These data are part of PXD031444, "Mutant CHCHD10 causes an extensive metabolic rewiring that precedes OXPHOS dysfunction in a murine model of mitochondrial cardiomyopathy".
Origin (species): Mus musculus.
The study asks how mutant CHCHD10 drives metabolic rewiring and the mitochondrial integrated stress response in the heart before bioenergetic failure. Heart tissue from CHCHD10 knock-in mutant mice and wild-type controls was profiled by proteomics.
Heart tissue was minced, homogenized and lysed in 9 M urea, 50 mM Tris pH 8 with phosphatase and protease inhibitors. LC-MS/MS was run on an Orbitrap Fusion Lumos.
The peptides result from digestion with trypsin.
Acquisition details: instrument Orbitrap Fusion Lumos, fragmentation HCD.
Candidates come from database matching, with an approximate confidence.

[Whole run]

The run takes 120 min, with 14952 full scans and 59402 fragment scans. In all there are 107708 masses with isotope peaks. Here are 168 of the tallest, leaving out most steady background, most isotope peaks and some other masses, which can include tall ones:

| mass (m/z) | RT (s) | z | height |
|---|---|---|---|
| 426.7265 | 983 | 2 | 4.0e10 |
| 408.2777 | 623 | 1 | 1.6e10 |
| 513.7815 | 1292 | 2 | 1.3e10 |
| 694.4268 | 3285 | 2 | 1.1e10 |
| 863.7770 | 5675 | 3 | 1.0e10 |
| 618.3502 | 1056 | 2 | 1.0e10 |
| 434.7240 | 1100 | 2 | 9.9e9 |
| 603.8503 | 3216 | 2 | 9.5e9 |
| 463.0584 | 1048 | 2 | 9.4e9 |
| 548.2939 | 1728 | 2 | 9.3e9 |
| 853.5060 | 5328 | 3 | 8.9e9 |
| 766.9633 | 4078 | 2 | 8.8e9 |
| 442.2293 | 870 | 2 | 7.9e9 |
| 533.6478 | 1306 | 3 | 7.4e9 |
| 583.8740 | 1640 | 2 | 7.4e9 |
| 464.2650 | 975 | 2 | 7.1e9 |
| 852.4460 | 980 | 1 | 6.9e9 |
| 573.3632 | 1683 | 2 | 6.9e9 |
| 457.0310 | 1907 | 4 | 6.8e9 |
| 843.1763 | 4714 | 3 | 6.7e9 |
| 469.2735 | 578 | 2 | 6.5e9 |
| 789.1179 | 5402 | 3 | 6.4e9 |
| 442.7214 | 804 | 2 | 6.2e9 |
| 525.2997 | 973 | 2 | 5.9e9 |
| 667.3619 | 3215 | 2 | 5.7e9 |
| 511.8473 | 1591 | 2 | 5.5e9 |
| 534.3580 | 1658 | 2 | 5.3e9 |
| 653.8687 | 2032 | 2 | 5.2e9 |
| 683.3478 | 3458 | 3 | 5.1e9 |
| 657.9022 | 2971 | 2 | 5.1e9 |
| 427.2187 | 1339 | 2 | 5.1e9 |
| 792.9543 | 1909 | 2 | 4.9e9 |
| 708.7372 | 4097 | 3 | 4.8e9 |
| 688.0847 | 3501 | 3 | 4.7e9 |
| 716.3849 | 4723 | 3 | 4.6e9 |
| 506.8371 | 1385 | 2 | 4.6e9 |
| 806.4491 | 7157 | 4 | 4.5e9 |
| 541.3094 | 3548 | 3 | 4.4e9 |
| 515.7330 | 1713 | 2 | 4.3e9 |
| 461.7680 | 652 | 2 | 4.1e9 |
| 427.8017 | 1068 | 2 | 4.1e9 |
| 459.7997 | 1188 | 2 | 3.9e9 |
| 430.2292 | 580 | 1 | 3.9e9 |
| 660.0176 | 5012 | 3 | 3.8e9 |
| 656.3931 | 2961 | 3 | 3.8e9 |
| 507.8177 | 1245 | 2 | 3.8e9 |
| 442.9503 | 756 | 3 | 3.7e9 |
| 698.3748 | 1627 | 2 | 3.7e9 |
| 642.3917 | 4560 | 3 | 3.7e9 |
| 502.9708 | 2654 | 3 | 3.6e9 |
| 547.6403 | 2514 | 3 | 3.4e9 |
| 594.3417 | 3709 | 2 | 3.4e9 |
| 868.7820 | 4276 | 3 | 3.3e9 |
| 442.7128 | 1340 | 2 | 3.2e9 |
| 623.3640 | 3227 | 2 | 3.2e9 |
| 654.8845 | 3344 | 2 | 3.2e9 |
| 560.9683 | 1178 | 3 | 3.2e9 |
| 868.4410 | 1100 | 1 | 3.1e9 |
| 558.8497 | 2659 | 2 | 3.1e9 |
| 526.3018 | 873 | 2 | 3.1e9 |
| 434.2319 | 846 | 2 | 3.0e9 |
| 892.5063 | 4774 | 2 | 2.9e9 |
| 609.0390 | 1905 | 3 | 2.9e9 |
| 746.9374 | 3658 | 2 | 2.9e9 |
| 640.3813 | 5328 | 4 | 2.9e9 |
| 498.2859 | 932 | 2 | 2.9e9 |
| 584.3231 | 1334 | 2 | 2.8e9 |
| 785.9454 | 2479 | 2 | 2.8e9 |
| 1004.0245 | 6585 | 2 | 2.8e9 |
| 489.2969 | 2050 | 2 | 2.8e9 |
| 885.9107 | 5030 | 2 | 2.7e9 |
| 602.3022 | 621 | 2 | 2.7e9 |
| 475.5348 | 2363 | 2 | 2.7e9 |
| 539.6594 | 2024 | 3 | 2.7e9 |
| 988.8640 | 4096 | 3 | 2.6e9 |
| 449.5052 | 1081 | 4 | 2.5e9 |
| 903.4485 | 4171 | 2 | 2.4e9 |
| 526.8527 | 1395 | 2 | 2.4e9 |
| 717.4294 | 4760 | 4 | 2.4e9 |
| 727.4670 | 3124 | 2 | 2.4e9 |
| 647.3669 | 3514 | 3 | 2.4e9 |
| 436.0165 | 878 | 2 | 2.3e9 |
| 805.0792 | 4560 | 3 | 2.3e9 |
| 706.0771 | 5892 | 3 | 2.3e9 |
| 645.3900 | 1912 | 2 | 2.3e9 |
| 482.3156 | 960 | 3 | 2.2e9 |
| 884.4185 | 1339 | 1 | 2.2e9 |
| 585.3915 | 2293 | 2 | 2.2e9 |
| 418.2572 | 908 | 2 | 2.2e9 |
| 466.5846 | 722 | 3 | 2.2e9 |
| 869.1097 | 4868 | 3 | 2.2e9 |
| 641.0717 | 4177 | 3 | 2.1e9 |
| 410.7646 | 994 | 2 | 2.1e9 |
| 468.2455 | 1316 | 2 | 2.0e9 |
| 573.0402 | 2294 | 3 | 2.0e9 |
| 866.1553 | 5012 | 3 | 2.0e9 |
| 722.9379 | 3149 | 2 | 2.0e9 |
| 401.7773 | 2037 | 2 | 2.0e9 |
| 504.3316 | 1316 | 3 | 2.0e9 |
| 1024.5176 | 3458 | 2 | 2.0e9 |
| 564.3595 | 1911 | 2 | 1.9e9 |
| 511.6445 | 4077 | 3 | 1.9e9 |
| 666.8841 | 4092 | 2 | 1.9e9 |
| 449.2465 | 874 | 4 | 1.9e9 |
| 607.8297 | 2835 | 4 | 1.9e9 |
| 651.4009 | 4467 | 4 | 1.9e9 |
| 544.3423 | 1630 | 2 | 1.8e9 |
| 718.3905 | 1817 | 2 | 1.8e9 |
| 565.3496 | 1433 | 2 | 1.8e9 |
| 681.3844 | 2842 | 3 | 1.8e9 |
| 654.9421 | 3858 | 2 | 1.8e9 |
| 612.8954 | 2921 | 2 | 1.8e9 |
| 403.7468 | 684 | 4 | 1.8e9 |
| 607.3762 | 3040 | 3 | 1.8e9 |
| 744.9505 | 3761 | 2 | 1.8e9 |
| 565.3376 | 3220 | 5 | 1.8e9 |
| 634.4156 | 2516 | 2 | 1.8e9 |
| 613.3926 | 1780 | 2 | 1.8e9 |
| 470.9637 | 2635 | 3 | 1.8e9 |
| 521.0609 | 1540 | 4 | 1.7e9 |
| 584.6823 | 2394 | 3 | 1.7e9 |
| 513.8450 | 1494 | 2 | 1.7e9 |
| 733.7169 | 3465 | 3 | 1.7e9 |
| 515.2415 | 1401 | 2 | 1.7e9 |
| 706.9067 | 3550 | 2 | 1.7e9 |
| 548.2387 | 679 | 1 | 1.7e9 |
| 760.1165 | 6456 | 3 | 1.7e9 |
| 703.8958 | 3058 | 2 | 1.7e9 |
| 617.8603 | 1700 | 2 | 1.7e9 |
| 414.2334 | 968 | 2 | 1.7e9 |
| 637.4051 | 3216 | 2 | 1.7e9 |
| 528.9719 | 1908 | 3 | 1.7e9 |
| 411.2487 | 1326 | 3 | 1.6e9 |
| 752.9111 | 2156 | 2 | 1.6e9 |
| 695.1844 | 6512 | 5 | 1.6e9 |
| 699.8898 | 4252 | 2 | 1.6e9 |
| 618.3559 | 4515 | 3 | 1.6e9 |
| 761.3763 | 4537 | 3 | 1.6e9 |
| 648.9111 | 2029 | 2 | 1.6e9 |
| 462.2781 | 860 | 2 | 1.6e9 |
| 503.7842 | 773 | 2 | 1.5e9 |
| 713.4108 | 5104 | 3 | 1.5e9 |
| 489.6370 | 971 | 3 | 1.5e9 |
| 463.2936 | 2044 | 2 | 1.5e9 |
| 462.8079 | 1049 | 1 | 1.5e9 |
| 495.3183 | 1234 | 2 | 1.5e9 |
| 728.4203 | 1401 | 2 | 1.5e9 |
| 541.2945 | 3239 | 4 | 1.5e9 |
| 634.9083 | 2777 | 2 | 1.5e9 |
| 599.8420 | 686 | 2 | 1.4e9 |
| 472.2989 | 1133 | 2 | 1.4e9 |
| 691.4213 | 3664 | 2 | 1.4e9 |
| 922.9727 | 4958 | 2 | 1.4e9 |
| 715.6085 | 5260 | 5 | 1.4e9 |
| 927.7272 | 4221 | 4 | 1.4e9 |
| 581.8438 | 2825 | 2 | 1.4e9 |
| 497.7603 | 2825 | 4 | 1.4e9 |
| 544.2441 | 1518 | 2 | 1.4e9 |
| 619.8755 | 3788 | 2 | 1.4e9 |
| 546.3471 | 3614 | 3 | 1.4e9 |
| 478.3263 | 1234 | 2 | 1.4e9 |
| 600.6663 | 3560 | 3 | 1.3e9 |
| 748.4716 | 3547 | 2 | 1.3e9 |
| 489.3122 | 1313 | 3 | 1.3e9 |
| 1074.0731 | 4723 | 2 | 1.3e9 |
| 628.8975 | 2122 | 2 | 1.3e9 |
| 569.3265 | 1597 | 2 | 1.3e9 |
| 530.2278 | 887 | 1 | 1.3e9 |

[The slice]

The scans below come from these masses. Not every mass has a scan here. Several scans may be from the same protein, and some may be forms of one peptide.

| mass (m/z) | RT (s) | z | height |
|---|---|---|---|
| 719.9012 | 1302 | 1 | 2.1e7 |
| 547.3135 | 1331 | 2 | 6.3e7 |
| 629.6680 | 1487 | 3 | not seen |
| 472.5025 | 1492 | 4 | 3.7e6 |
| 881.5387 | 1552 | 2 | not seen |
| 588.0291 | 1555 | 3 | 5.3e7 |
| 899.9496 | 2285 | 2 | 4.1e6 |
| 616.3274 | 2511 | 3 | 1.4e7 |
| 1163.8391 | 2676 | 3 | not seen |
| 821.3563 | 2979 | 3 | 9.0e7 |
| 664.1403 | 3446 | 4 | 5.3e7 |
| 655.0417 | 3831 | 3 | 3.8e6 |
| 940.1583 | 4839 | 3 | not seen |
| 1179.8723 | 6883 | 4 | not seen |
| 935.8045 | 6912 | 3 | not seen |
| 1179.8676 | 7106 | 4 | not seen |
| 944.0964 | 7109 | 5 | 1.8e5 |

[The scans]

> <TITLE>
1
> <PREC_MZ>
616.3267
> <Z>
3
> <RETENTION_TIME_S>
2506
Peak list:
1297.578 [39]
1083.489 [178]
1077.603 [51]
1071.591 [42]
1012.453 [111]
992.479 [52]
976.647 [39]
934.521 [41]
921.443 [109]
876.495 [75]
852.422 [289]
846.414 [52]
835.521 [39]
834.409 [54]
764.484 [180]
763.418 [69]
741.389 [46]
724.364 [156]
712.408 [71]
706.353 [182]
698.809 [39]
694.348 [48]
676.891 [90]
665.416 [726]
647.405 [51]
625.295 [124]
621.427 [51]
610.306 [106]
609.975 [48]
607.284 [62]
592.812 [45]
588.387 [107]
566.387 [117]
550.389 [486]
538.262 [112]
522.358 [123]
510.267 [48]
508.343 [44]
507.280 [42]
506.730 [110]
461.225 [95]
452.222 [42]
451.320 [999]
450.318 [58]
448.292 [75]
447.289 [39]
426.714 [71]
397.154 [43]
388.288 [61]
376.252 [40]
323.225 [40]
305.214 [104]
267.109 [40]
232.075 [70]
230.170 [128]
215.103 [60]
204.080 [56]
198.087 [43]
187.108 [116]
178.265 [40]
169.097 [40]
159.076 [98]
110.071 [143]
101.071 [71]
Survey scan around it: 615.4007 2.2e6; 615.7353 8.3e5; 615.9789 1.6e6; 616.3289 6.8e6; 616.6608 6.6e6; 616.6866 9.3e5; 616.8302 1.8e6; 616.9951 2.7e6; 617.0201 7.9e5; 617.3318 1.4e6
Possible sequences: {"SALEHSVQC[Carbamidomethyl]AVDVK[TMTpro]": "very high"}
Protein: Catalase (Cat, P24270)
Labelled peaks: y(1) (451.320), y(2) (550.389), y(3) (665.416), y(4) (764.484), y(5) (835.521), b(2) (159.076), b(5) (538.262), b(6) (625.295), b(7) (724.364), b(8) (852.422), b(8)^2+ (426.714), b(9) (1012.453), b(9)^2+ (506.730), b(10) (1083.489), b(12) (1297.578), y(3)-H2O (647.405), b(6)-H2O (607.284), b(7)-H2O (706.353), b(8)-H2O (834.409), a(5) (510.267), int SV-H2O (169.097), int SV (187.108), int C[Carbamidomethyl]A-CO (204.080), int VD (215.103), int C[Carbamidomethyl]A (232.075), int EH (267.109), int HSVQ (452.222), imm(Q) (101.071), imm(H) (110.071), intact tag (305.214)

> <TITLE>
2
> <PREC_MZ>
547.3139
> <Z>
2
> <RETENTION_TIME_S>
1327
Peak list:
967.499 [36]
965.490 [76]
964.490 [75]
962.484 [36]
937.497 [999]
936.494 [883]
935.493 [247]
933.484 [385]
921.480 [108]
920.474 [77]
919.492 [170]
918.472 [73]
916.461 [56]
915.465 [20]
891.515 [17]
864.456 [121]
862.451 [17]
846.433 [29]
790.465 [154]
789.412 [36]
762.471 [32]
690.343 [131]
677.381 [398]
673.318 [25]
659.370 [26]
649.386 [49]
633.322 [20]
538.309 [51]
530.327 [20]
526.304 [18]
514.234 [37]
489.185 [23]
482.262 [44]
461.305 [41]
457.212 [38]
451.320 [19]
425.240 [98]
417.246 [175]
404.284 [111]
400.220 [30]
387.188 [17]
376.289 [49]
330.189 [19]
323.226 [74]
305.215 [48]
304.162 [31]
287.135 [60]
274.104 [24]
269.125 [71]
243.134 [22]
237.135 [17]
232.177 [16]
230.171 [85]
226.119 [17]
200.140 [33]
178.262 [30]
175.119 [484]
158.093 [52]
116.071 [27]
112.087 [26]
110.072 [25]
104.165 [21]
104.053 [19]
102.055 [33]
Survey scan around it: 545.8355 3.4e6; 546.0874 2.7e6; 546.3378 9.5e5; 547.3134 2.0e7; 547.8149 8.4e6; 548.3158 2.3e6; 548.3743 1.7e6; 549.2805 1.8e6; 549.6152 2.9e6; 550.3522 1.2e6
Possible sequences: {"[TMTpro]-VGSEIER": "very high"}
Protein: Heterogeneous nuclear ribonucleoprotein M (Hnrnpm, Q9D0E1)
Labelled peaks: y(1) (175.119), y(2) (304.162), y(3) (417.246), y(5) (633.322), y(6) (690.343), b(1) (404.284), b(2) (461.305), b(4) (677.381), b(5) (790.465), y(1)-NH3 (158.093), y(2)-NH3 (287.135), y(3)-NH3 (400.220), y(6)-NH3 (673.318), b(3)-H2O (530.327), b(4)-H2O (659.370), a(1) (376.289), a(4) (649.386), a(5) (762.471), prec-H2O^2+ (538.309), int GSE (274.104), int GSEI (387.188), imm(E) (102.055), imm(R-NH3) (112.087), intact tag (305.215)

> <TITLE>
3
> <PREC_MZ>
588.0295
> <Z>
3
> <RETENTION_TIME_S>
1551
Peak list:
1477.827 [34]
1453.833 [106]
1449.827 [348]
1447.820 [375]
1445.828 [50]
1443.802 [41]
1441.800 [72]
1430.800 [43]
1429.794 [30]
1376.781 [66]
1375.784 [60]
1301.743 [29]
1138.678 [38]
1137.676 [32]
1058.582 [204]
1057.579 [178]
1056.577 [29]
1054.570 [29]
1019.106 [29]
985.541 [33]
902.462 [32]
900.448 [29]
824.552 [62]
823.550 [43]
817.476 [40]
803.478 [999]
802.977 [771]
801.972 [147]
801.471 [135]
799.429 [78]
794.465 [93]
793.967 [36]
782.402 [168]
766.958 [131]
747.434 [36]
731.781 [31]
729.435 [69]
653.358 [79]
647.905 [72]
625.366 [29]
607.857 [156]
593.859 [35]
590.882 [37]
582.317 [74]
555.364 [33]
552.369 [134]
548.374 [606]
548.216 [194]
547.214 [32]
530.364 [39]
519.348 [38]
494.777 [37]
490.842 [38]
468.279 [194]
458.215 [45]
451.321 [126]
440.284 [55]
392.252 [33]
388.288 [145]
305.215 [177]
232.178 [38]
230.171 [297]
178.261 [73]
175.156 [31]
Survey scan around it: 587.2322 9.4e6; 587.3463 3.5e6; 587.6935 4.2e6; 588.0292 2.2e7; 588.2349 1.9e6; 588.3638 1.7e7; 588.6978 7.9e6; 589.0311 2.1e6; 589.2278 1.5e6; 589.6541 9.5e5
Possible sequences: {"[TMTpro]-YNAEK[TMTpro]PK[TMTpro]": "very high"}
Protein: Catalase (Cat, P24270)
Labelled peaks: y(1) (451.321), y(2) (548.374), y(3)^2+ (490.842), y(4)^2+ (555.364), y(5)^2+ (590.882), y(6)^2+ (647.905), b(1) (468.279), b(2) (582.317), b(3) (653.358), b(4) (782.402), b(5)^2+ (607.857), y(2)-H2O (530.364), a(1) (440.284), a(3) (625.366), int NAEK[TMTpro] (747.434), intact tag (305.215)

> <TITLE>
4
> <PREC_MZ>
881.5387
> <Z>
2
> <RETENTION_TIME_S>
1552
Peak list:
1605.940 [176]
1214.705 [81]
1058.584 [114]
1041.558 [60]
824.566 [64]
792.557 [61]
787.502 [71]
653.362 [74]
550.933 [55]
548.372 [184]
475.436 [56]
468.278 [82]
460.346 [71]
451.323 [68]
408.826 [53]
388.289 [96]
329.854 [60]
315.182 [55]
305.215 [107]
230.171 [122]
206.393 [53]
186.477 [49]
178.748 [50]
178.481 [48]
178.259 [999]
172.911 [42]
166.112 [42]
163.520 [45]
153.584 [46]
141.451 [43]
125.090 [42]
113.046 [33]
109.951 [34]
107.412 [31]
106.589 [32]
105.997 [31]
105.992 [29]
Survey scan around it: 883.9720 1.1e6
The same neutral mass as scan 3, in a different charge state and at about the same time. Recurring here: scan 3's b(1), b(3), y(1) and y(2).
Possible sequences: {"[TMTpro]-YNAEK[TMTpro]PK[TMTpro]": "high"}
Protein: Catalase (Cat, P24270)
Labelled peaks: y(1) (451.323), y(2) (548.372), b(1) (468.278), b(3) (653.362), b(5) (1214.705), intact tag (305.215)

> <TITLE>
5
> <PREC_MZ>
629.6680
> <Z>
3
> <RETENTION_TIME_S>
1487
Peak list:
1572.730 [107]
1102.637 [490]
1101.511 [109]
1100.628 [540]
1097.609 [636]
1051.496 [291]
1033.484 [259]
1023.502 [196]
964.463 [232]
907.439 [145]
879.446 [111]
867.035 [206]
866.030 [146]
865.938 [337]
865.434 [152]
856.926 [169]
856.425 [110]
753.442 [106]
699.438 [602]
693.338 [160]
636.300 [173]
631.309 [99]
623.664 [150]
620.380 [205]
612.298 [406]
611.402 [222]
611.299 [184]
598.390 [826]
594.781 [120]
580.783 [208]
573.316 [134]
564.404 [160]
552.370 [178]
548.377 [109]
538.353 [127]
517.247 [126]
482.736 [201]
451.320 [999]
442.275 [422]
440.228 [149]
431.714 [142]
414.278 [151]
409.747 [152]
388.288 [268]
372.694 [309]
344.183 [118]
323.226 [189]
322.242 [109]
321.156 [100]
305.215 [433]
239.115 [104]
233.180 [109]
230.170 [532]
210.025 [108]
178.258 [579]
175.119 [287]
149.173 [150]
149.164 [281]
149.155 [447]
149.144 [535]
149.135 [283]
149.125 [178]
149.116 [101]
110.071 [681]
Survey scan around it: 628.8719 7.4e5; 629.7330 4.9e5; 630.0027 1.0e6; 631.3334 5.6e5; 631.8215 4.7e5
Possible sequences: {"[TMTpro]-HMNGYGSHTFK[TMTpro]": "very high"}
Protein: Catalase (Cat, P24270)
Labelled peaks: y(1) (451.320), y(2) (598.390), y(3) (699.438), b(1) (442.275), b(2) (573.316), b(3)^2+ (344.183), b(4)^2+ (372.694), b(5) (907.439), b(6) (964.463), b(6)^2+ (482.736), b(7) (1051.496), b(8)^2+ (594.781), y(4)-H2O^2+ (409.747), b(7)-H2O (1033.484), b(7)-H2O^2+ (517.247), b(9)-H2O^2+ (636.300), a(1) (414.278), a(5) (879.446), a(7) (1023.502), prec-H2O^3+ (623.664), imm(H) (110.071), intact tag (305.215)

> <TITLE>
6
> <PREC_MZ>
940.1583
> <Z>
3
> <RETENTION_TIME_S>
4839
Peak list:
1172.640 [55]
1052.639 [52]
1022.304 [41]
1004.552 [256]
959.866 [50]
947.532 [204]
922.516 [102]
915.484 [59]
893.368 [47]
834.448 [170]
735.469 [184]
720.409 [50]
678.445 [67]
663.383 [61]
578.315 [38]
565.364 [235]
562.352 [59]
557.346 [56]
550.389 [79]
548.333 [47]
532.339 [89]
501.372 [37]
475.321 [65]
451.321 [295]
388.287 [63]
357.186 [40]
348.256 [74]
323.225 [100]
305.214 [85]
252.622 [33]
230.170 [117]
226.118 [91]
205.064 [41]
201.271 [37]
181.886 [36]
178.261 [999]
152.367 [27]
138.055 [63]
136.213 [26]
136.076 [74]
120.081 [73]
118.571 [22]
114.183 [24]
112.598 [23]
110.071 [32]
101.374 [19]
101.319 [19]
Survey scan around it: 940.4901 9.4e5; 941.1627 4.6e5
Possible sequences: {"[TMTpro]-GIGMGNLGPAGM[Oxidation]GM[Oxidation]EGIGFGINK[TMTpro]": "very high"}
Protein: Heterogeneous nuclear ribonucleoprotein M (Hnrnpm, Q9D0E1)
Labelled peaks: y(1) (451.321), y(2) (565.364), y(3) (678.445), y(4) (735.469), y(7) (1052.639), b(2) (475.321), b(3) (532.339), b(4) (663.383), b(5) (720.409), b(6) (834.448), b(7) (947.532), b(8) (1004.552), b(10) (1172.640), y(2)-NH3 (548.333), int GM[Oxidation] (205.064), int GPA (226.118), imm(F) (120.081), intact tag (305.214)

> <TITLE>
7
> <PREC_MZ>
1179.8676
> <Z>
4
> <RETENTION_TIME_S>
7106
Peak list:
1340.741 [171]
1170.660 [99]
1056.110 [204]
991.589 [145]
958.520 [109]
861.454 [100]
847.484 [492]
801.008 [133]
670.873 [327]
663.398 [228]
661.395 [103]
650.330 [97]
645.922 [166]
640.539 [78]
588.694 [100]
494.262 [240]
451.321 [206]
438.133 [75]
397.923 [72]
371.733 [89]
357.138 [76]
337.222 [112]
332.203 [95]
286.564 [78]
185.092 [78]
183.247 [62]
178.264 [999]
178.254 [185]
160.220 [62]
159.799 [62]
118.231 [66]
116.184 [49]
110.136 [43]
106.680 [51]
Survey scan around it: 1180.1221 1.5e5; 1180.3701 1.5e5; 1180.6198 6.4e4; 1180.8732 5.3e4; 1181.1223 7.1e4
Possible sequences: {"[TMTpro]-LVLNK[TMTpro]NPVNYFAEVEQM[Oxidation]AFDPSNMPPGIEPSPDK[TMTpro]": "very low", "[TMTpro]-LVLNK[TMTpro]NPVNYFAEVEQMAFDPSNM[Oxidation]PPGIEPSPDK[TMTpro]": "very low"}
The doubt is over which residue is modified.
Protein: Catalase (Cat, P24270), if the peptide is right
Labelled peaks, taking the likeliest candidate: y(1) (451.321), y(3) (663.398), y(3)^2+ (332.203), y(5) (847.484), y(10) (1340.741), y(10)^2+ (670.873), b(6)^2+ (645.922), b(9)^2+ (801.008), b(12)^2+ (991.589), b(13)^2+ (1056.110), y(6)-H2O (958.520), int PS (185.092), int PPGIE (494.262), int NK[TMTpro]N (661.395)

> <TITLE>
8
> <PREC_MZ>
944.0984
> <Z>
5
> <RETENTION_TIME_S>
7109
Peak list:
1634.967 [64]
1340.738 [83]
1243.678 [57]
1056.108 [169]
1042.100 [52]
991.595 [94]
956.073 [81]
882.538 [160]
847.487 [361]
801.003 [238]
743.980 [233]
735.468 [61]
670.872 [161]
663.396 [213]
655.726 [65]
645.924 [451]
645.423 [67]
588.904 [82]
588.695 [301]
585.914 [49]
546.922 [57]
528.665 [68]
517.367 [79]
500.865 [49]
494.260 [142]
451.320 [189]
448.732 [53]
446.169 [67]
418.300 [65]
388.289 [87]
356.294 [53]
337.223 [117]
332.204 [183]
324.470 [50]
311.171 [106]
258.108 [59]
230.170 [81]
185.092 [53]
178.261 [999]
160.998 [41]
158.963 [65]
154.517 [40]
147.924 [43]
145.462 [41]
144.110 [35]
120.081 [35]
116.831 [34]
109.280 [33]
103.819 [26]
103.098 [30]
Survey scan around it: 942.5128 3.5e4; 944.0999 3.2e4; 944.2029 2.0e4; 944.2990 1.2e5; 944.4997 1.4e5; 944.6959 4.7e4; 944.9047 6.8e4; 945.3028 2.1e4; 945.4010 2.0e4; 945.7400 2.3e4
Possible sequences: {"[TMTpro]-LVLNK[TMTpro]NPVNYFAEVEQMAFDPSNM[Oxidation]PPGIEPSPDK[TMTpro]": "low", "[TMTpro]-LVLNK[TMTpro]NPVNYFAEVEQM[Oxidation]AFDPSNMPPGIEPSPDK[TMTpro]": "low"}
The doubt is over which residue is modified.
Protein: Catalase (Cat, P24270)
Labelled peaks, taking the likeliest candidate: y(1) (451.320), y(3) (663.396), y(3)^2+ (332.204), y(5) (847.487), y(9) (1243.678), y(10) (1340.738), y(10)^2+ (670.872), b(1) (418.300), b(2) (517.367), b(5)^2+ (588.904), b(6)^2+ (645.924), b(8)^2+ (743.980), b(9)^2+ (801.003), b(10)^2+ (882.538), b(11)^2+ (956.073), b(12)^2+ (991.595), b(13)^2+ (1056.108), b(8)-NH3^2+ (735.468), int PS (185.092), int EQ (258.108), int NPV (311.171), int PSNM[Oxidation] (446.169), int PPGIE (494.260), imm(F) (120.081)

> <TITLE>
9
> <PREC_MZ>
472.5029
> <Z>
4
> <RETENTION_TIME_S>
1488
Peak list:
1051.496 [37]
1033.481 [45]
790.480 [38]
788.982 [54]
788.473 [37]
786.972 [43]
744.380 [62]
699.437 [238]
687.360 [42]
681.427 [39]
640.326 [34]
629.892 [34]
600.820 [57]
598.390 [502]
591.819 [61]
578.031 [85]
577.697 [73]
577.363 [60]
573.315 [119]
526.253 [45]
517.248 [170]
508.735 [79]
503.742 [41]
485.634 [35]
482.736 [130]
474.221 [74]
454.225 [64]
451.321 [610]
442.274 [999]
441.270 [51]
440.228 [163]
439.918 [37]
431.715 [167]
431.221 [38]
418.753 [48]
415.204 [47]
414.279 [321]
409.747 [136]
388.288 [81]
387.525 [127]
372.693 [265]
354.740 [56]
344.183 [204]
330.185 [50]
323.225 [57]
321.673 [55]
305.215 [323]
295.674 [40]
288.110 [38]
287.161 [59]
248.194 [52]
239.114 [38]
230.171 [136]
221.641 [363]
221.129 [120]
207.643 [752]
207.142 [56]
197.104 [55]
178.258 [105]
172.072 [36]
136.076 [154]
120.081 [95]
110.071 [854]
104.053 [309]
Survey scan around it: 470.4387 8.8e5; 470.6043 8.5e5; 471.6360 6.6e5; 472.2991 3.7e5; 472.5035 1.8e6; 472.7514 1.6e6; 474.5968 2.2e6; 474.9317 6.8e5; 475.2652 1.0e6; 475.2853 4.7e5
The same neutral mass as scan 5, in a different charge state and at about the same time. The peaks in common include that scan's b(2), b(3)^2+, b(4)^2+, b(6)^2+, b(7), y(1), y(2) and y(3).
Possible sequences: {"[TMTpro]-HMNGYGSHTFK[TMTpro]": "very high"}
Protein: Catalase (Cat, P24270)
Labelled peaks: y(1) (451.321), y(2) (598.390), y(3) (699.437), y(4)^2+ (418.753), y(8)^2+ (600.820), b(1) (442.274), b(1)^2+ (221.641), b(2) (573.315), b(2)^2+ (287.161), b(3) (687.360), b(3)^2+ (344.183), b(4) (744.380), b(4)^2+ (372.693), b(5)^2+ (454.225), b(6)^2+ (482.736), b(7) (1051.496), b(7)^2+ (526.253), y(3)-H2O (681.427), y(4)-H2O^2+ (409.747), y(8)-H2O^2+ (591.819), b(6)-NH3^2+ (474.221), b(7)-H2O (1033.481), b(7)-H2O^2+ (517.248), a(1) (414.279), int NG (172.072), int HT (239.114), imm(M) (104.053), imm(H) (110.071), imm(F) (120.081), imm(Y) (136.076), intact tag (305.215)

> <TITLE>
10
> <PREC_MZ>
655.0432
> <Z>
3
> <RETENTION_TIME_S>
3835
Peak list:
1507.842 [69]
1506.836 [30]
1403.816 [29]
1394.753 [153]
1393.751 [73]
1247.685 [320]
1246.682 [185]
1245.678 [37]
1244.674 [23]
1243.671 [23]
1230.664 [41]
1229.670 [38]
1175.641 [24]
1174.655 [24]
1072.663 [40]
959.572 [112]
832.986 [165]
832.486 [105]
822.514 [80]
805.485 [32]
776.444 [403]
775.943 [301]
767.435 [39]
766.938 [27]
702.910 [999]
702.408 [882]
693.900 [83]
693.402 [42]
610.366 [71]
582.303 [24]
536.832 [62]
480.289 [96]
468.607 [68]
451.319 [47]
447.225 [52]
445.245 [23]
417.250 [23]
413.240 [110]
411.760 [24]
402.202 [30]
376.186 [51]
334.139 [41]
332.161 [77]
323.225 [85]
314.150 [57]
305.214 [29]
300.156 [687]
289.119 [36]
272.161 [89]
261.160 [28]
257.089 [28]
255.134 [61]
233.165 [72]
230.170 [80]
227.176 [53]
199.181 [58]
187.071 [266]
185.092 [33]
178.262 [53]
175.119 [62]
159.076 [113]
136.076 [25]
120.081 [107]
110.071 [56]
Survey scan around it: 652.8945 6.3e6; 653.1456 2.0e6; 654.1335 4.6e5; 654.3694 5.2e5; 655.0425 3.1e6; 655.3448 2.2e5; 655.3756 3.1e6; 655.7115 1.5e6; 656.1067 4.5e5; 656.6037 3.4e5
Possible sequences: {"DAILFPSFIHSQK[TMTpro]R": "moderate", "DALLFPSFIHSQK[TMTpro]R": "very low"}
The sequence fits with Ile and with Leu.
Protein: Catalase (Cat, P24270)
Labelled peaks, taking the likeliest candidate: y(1) (175.119), y(4) (822.514), y(4)^2+ (411.760), y(5) (959.572), y(5)^2+ (480.289), y(6) (1072.663), y(6)^2+ (536.832), y(7)^2+ (610.366), y(9) (1403.816), y(9)^2+ (702.408), y(10)^2+ (775.943), y(11)^2+ (832.486), b(2) (187.071), b(3) (300.156), b(4) (413.240), y(4)-NH3 (805.485), y(9)-H2O^2+ (693.402), y(9)-NH3^2+ (693.900), y(10)-H2O^2+ (766.938), y(10)-NH3^2+ (767.435), a(2) (159.076), a(3) (272.161), int PS (185.092), int IL-CO (199.181), int IL (227.176), int LF-CO (233.165), int LF (261.160), int FPS-H2O (314.150), int FPS (332.161), int LFPS (445.245), int PSFIH (582.303), imm(H) (110.071), imm(F) (120.081), intact tag (305.214), y(9)^2+ 13C (702.910), y(10)^2+ 13C (776.444), y(11)^2+ 13C (832.986)

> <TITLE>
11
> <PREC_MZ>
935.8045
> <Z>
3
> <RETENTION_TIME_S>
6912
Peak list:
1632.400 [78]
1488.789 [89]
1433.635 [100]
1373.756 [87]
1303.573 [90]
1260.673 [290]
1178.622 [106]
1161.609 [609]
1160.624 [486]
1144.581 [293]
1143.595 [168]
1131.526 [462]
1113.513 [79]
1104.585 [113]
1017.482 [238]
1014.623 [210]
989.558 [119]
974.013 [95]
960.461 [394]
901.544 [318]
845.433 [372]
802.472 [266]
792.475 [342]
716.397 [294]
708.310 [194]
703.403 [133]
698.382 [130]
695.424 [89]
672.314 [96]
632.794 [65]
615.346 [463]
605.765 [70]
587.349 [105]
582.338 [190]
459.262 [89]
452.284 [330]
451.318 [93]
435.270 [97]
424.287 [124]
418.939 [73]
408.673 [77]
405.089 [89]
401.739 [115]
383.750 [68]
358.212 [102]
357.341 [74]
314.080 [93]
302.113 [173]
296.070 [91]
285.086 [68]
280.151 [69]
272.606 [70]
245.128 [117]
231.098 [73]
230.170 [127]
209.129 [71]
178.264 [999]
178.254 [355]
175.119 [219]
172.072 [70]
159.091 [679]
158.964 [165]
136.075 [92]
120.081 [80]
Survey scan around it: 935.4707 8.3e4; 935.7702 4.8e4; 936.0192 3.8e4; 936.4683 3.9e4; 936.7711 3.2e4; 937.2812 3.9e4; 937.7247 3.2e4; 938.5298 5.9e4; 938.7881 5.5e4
Possible sequences: {"[TMTpro]-FYTEDGNWDLVGN[Ammonia-loss]NTPIFFIR": "low", "[TMTpro]-FYTEDGNWDLVGNN[Ammonia-loss]TPIFFIR": "very low"}
The doubt is over which residue is modified.
Protein: Catalase (Cat, P24270), if the peptide is right
Labelled peaks, taking the likeliest candidate: y(1) (175.119), y(3) (435.270), y(4) (582.338), y(5) (695.424), y(6) (792.475), y(9) (1104.585), y(10) (1161.609), y(11) (1260.673), y(12) (1373.756), y(13) (1488.789), b(1) (452.284), b(2) (615.346), b(3) (716.397), b(4) (845.433), b(5) (960.461), b(6) (1017.482), b(7) (1131.526), y(8)-H2O (989.558), y(10)-H2O (1143.595), y(10)-NH3 (1144.581), b(3)-H2O (698.382), b(7)-H2O (1113.513), a(1) (424.287), a(2) (587.349), int GN (172.072), int TE (231.098), int WD (302.113), int PIF (358.212), int TPIF (459.262), imm(F) (120.081), imm(Y) (136.075), imm(W) (159.091)

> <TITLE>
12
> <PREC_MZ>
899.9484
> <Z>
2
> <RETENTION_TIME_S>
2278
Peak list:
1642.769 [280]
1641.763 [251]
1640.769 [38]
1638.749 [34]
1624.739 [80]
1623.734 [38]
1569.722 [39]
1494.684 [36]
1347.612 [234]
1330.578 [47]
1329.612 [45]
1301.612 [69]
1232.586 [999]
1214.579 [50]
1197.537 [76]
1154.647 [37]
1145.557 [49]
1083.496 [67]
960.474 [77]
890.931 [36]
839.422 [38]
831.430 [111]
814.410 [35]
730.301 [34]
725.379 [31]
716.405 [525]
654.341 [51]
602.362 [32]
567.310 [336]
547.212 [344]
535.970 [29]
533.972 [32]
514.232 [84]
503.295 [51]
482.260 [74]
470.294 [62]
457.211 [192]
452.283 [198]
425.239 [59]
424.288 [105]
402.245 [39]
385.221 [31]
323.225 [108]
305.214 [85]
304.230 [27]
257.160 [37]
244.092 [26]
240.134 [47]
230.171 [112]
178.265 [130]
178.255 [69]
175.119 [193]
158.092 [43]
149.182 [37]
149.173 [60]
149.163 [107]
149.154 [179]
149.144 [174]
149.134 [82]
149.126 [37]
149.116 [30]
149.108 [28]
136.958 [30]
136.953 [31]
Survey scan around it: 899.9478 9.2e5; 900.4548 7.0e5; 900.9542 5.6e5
Possible sequences: {"[TMTpro]-FN[Deamidated]SANEDNVTQVR": "very high"}
Protein: Catalase (Cat, P24270)
Labelled peaks: y(1) (175.119), y(3) (402.245), y(4) (503.295), y(5) (602.362), y(6) (716.405), y(7) (831.430), y(8) (960.474), y(10) (1145.557), y(11) (1232.586), y(12) (1347.612), b(1) (452.283), b(2) (567.310), b(3) (654.341), b(4) (725.379), b(5) (839.422), b(7) (1083.496), b(8) (1197.537), y(1)-NH3 (158.092), y(2)-NH3 (257.160), y(3)-NH3 (385.221), y(7)-NH3 (814.410), y(11)-H2O (1214.579), y(12)-H2O (1329.612), y(12)-NH3 (1330.578), a(1) (424.288), int NE (244.092), intact tag (305.214)

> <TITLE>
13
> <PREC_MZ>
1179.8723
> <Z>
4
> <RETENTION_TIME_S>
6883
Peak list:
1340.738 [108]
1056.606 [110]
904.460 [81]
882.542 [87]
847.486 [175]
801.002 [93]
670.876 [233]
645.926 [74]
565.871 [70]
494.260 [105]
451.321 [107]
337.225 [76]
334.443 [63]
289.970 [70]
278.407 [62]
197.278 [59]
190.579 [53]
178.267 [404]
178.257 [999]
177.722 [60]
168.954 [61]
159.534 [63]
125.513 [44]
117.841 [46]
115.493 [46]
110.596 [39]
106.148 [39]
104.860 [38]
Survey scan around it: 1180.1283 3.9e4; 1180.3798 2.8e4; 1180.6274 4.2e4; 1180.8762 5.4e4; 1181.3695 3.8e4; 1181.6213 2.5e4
Possible sequences: {"[TMTpro]-LVLNK[TMTpro]NPVNYFAEVEQM[Oxidation]AFDPSNMPPGIEPSPDK[TMTpro]": "very low", "[TMTpro]-LVLNK[TMTpro]NPVNYFAEVEQMAFDPSNM[Oxidation]PPGIEPSPDK[TMTpro]": "very low"}
The doubt is over which residue is modified.
Protein: Catalase (Cat, P24270), if the peptide is right
Labelled peaks, taking the likeliest candidate: y(1) (451.321), y(5) (847.486), y(10) (1340.738), y(10)^2+ (670.876), b(6)^2+ (645.926), b(9)^2+ (801.002), b(10)^2+ (882.542), int PPGIE (494.260)

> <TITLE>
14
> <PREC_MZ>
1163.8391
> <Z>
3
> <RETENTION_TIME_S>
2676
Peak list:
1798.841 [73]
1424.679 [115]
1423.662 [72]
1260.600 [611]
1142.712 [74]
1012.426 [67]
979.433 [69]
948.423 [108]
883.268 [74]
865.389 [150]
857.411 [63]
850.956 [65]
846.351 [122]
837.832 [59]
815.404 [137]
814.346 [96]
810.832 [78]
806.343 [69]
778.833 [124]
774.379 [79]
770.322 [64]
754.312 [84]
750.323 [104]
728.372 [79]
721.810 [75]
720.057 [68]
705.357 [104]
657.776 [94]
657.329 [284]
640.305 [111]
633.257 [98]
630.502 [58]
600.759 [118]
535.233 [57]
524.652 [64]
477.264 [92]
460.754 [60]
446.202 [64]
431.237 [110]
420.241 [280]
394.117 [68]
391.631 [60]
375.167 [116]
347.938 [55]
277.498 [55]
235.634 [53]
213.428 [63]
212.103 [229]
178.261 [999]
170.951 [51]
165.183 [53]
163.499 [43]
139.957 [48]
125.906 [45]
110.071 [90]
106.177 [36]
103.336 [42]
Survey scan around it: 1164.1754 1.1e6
Possible sequences: {"[TMTpro]-DGPMC[Carbamidomethyl]M[Oxidation]HDNQGGAPNYYPNSFSAPEQQR isolated at M+1": "moderate", "[TMTpro]-DGPMC[Carbamidomethyl]M[Oxidation]HDNQGGAPN[Deamidated]YYPNSFSAPEQQR": "very low"}
The 1 Da shift has two readings: isotope or deamidation.
Protein: Catalase (Cat, P24270)
Labelled peaks, taking the likeliest candidate: y(3) (431.237), y(5) (657.329), y(6) (728.372), y(7) (815.404), y(11) (1260.600), y(12) (1423.662), b(1) (420.241), b(2) (477.264), b(4) (705.357), b(5) (865.389), b(6) (1012.426), b(12)^2+ (810.832), b(13)^2+ (846.351), y(5)-NH3 (640.305), b(6)-CH4SO (948.423), b(13)-NH3^2+ (837.832), int PNY (375.167), int APNY (446.202), imm(H) (110.071)

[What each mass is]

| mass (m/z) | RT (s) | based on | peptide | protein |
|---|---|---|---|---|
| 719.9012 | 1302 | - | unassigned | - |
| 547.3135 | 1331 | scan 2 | [TMTpro]-VGSEIER | Hnrnpm |
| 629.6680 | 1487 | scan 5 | [TMTpro]-HMNGYGSHTFK[TMTpro] | Cat |
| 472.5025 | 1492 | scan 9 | [TMTpro]-HMNGYGSHTFK[TMTpro] | Cat |
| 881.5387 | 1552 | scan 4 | [TMTpro]-YNAEK[TMTpro]PK[TMTpro] | Cat |
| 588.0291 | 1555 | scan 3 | [TMTpro]-YNAEK[TMTpro]PK[TMTpro] | Cat |
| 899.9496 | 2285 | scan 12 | [TMTpro]-FN[Deamidated]SANEDNVTQVR | Cat |
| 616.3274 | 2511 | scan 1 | SALEHSVQC[Carbamidomethyl]AVDVK[TMTpro] | Cat |
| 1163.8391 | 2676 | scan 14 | [TMTpro]-DGPMC[Carbamidomethyl]M[Oxidation]HDNQGGAPNYYPNSFSAPEQQR isolated at M+1 (uncertain) | Cat |
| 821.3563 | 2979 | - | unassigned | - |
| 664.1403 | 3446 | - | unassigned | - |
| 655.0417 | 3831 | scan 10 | DAILFPSFIHSQK[TMTpro]R (I or L uncertain) | Cat |
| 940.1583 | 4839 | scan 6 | [TMTpro]-GIGMGNLGPAGM[Oxidation]GM[Oxidation]EGIGFGINK[TMTpro] | Hnrnpm |
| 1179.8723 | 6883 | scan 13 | [TMTpro]-LVLNK[TMTpro]NPVNYFAEVEQM[Oxidation]AFDPSNMPPGIEPSPDK[TMTpro] (only a guess) | Cat, if the peptide is right |
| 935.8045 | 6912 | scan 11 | [TMTpro]-FYTEDGNWDLVGN[Ammonia-loss]NTPIFFIR (uncertain) | Cat, if the peptide is right |
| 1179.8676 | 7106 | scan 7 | [TMTpro]-LVLNK[TMTpro]NPVNYFAEVEQM[Oxidation]AFDPSNMPPGIEPSPDK[TMTpro] (only a guess) | Cat, if the peptide is right |
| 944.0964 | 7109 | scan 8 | [TMTpro]-LVLNK[TMTpro]NPVNYFAEVEQMAFDPSNM[Oxidation]PPGIEPSPDK[TMTpro] (site uncertain) | Cat |

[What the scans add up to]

- Scans 1, 3, 4, 5, 8, 9, 10, 12 and 14: 7 peptides of Catalase (Cat, P24270). These scans cover residues 157-170, 211-221, 316-349, 389-430, 432-444 and 500-506 of its 527 residues. Scans 7, 11 and 13 may belong here too.
- Scans 2 and 6: 2 peptides of Heterogeneous nuclear ribonucleoprotein M (Hnrnpm, Q9D0E1). These scans cover residues 322-344 and 429-435 of its 729 residues.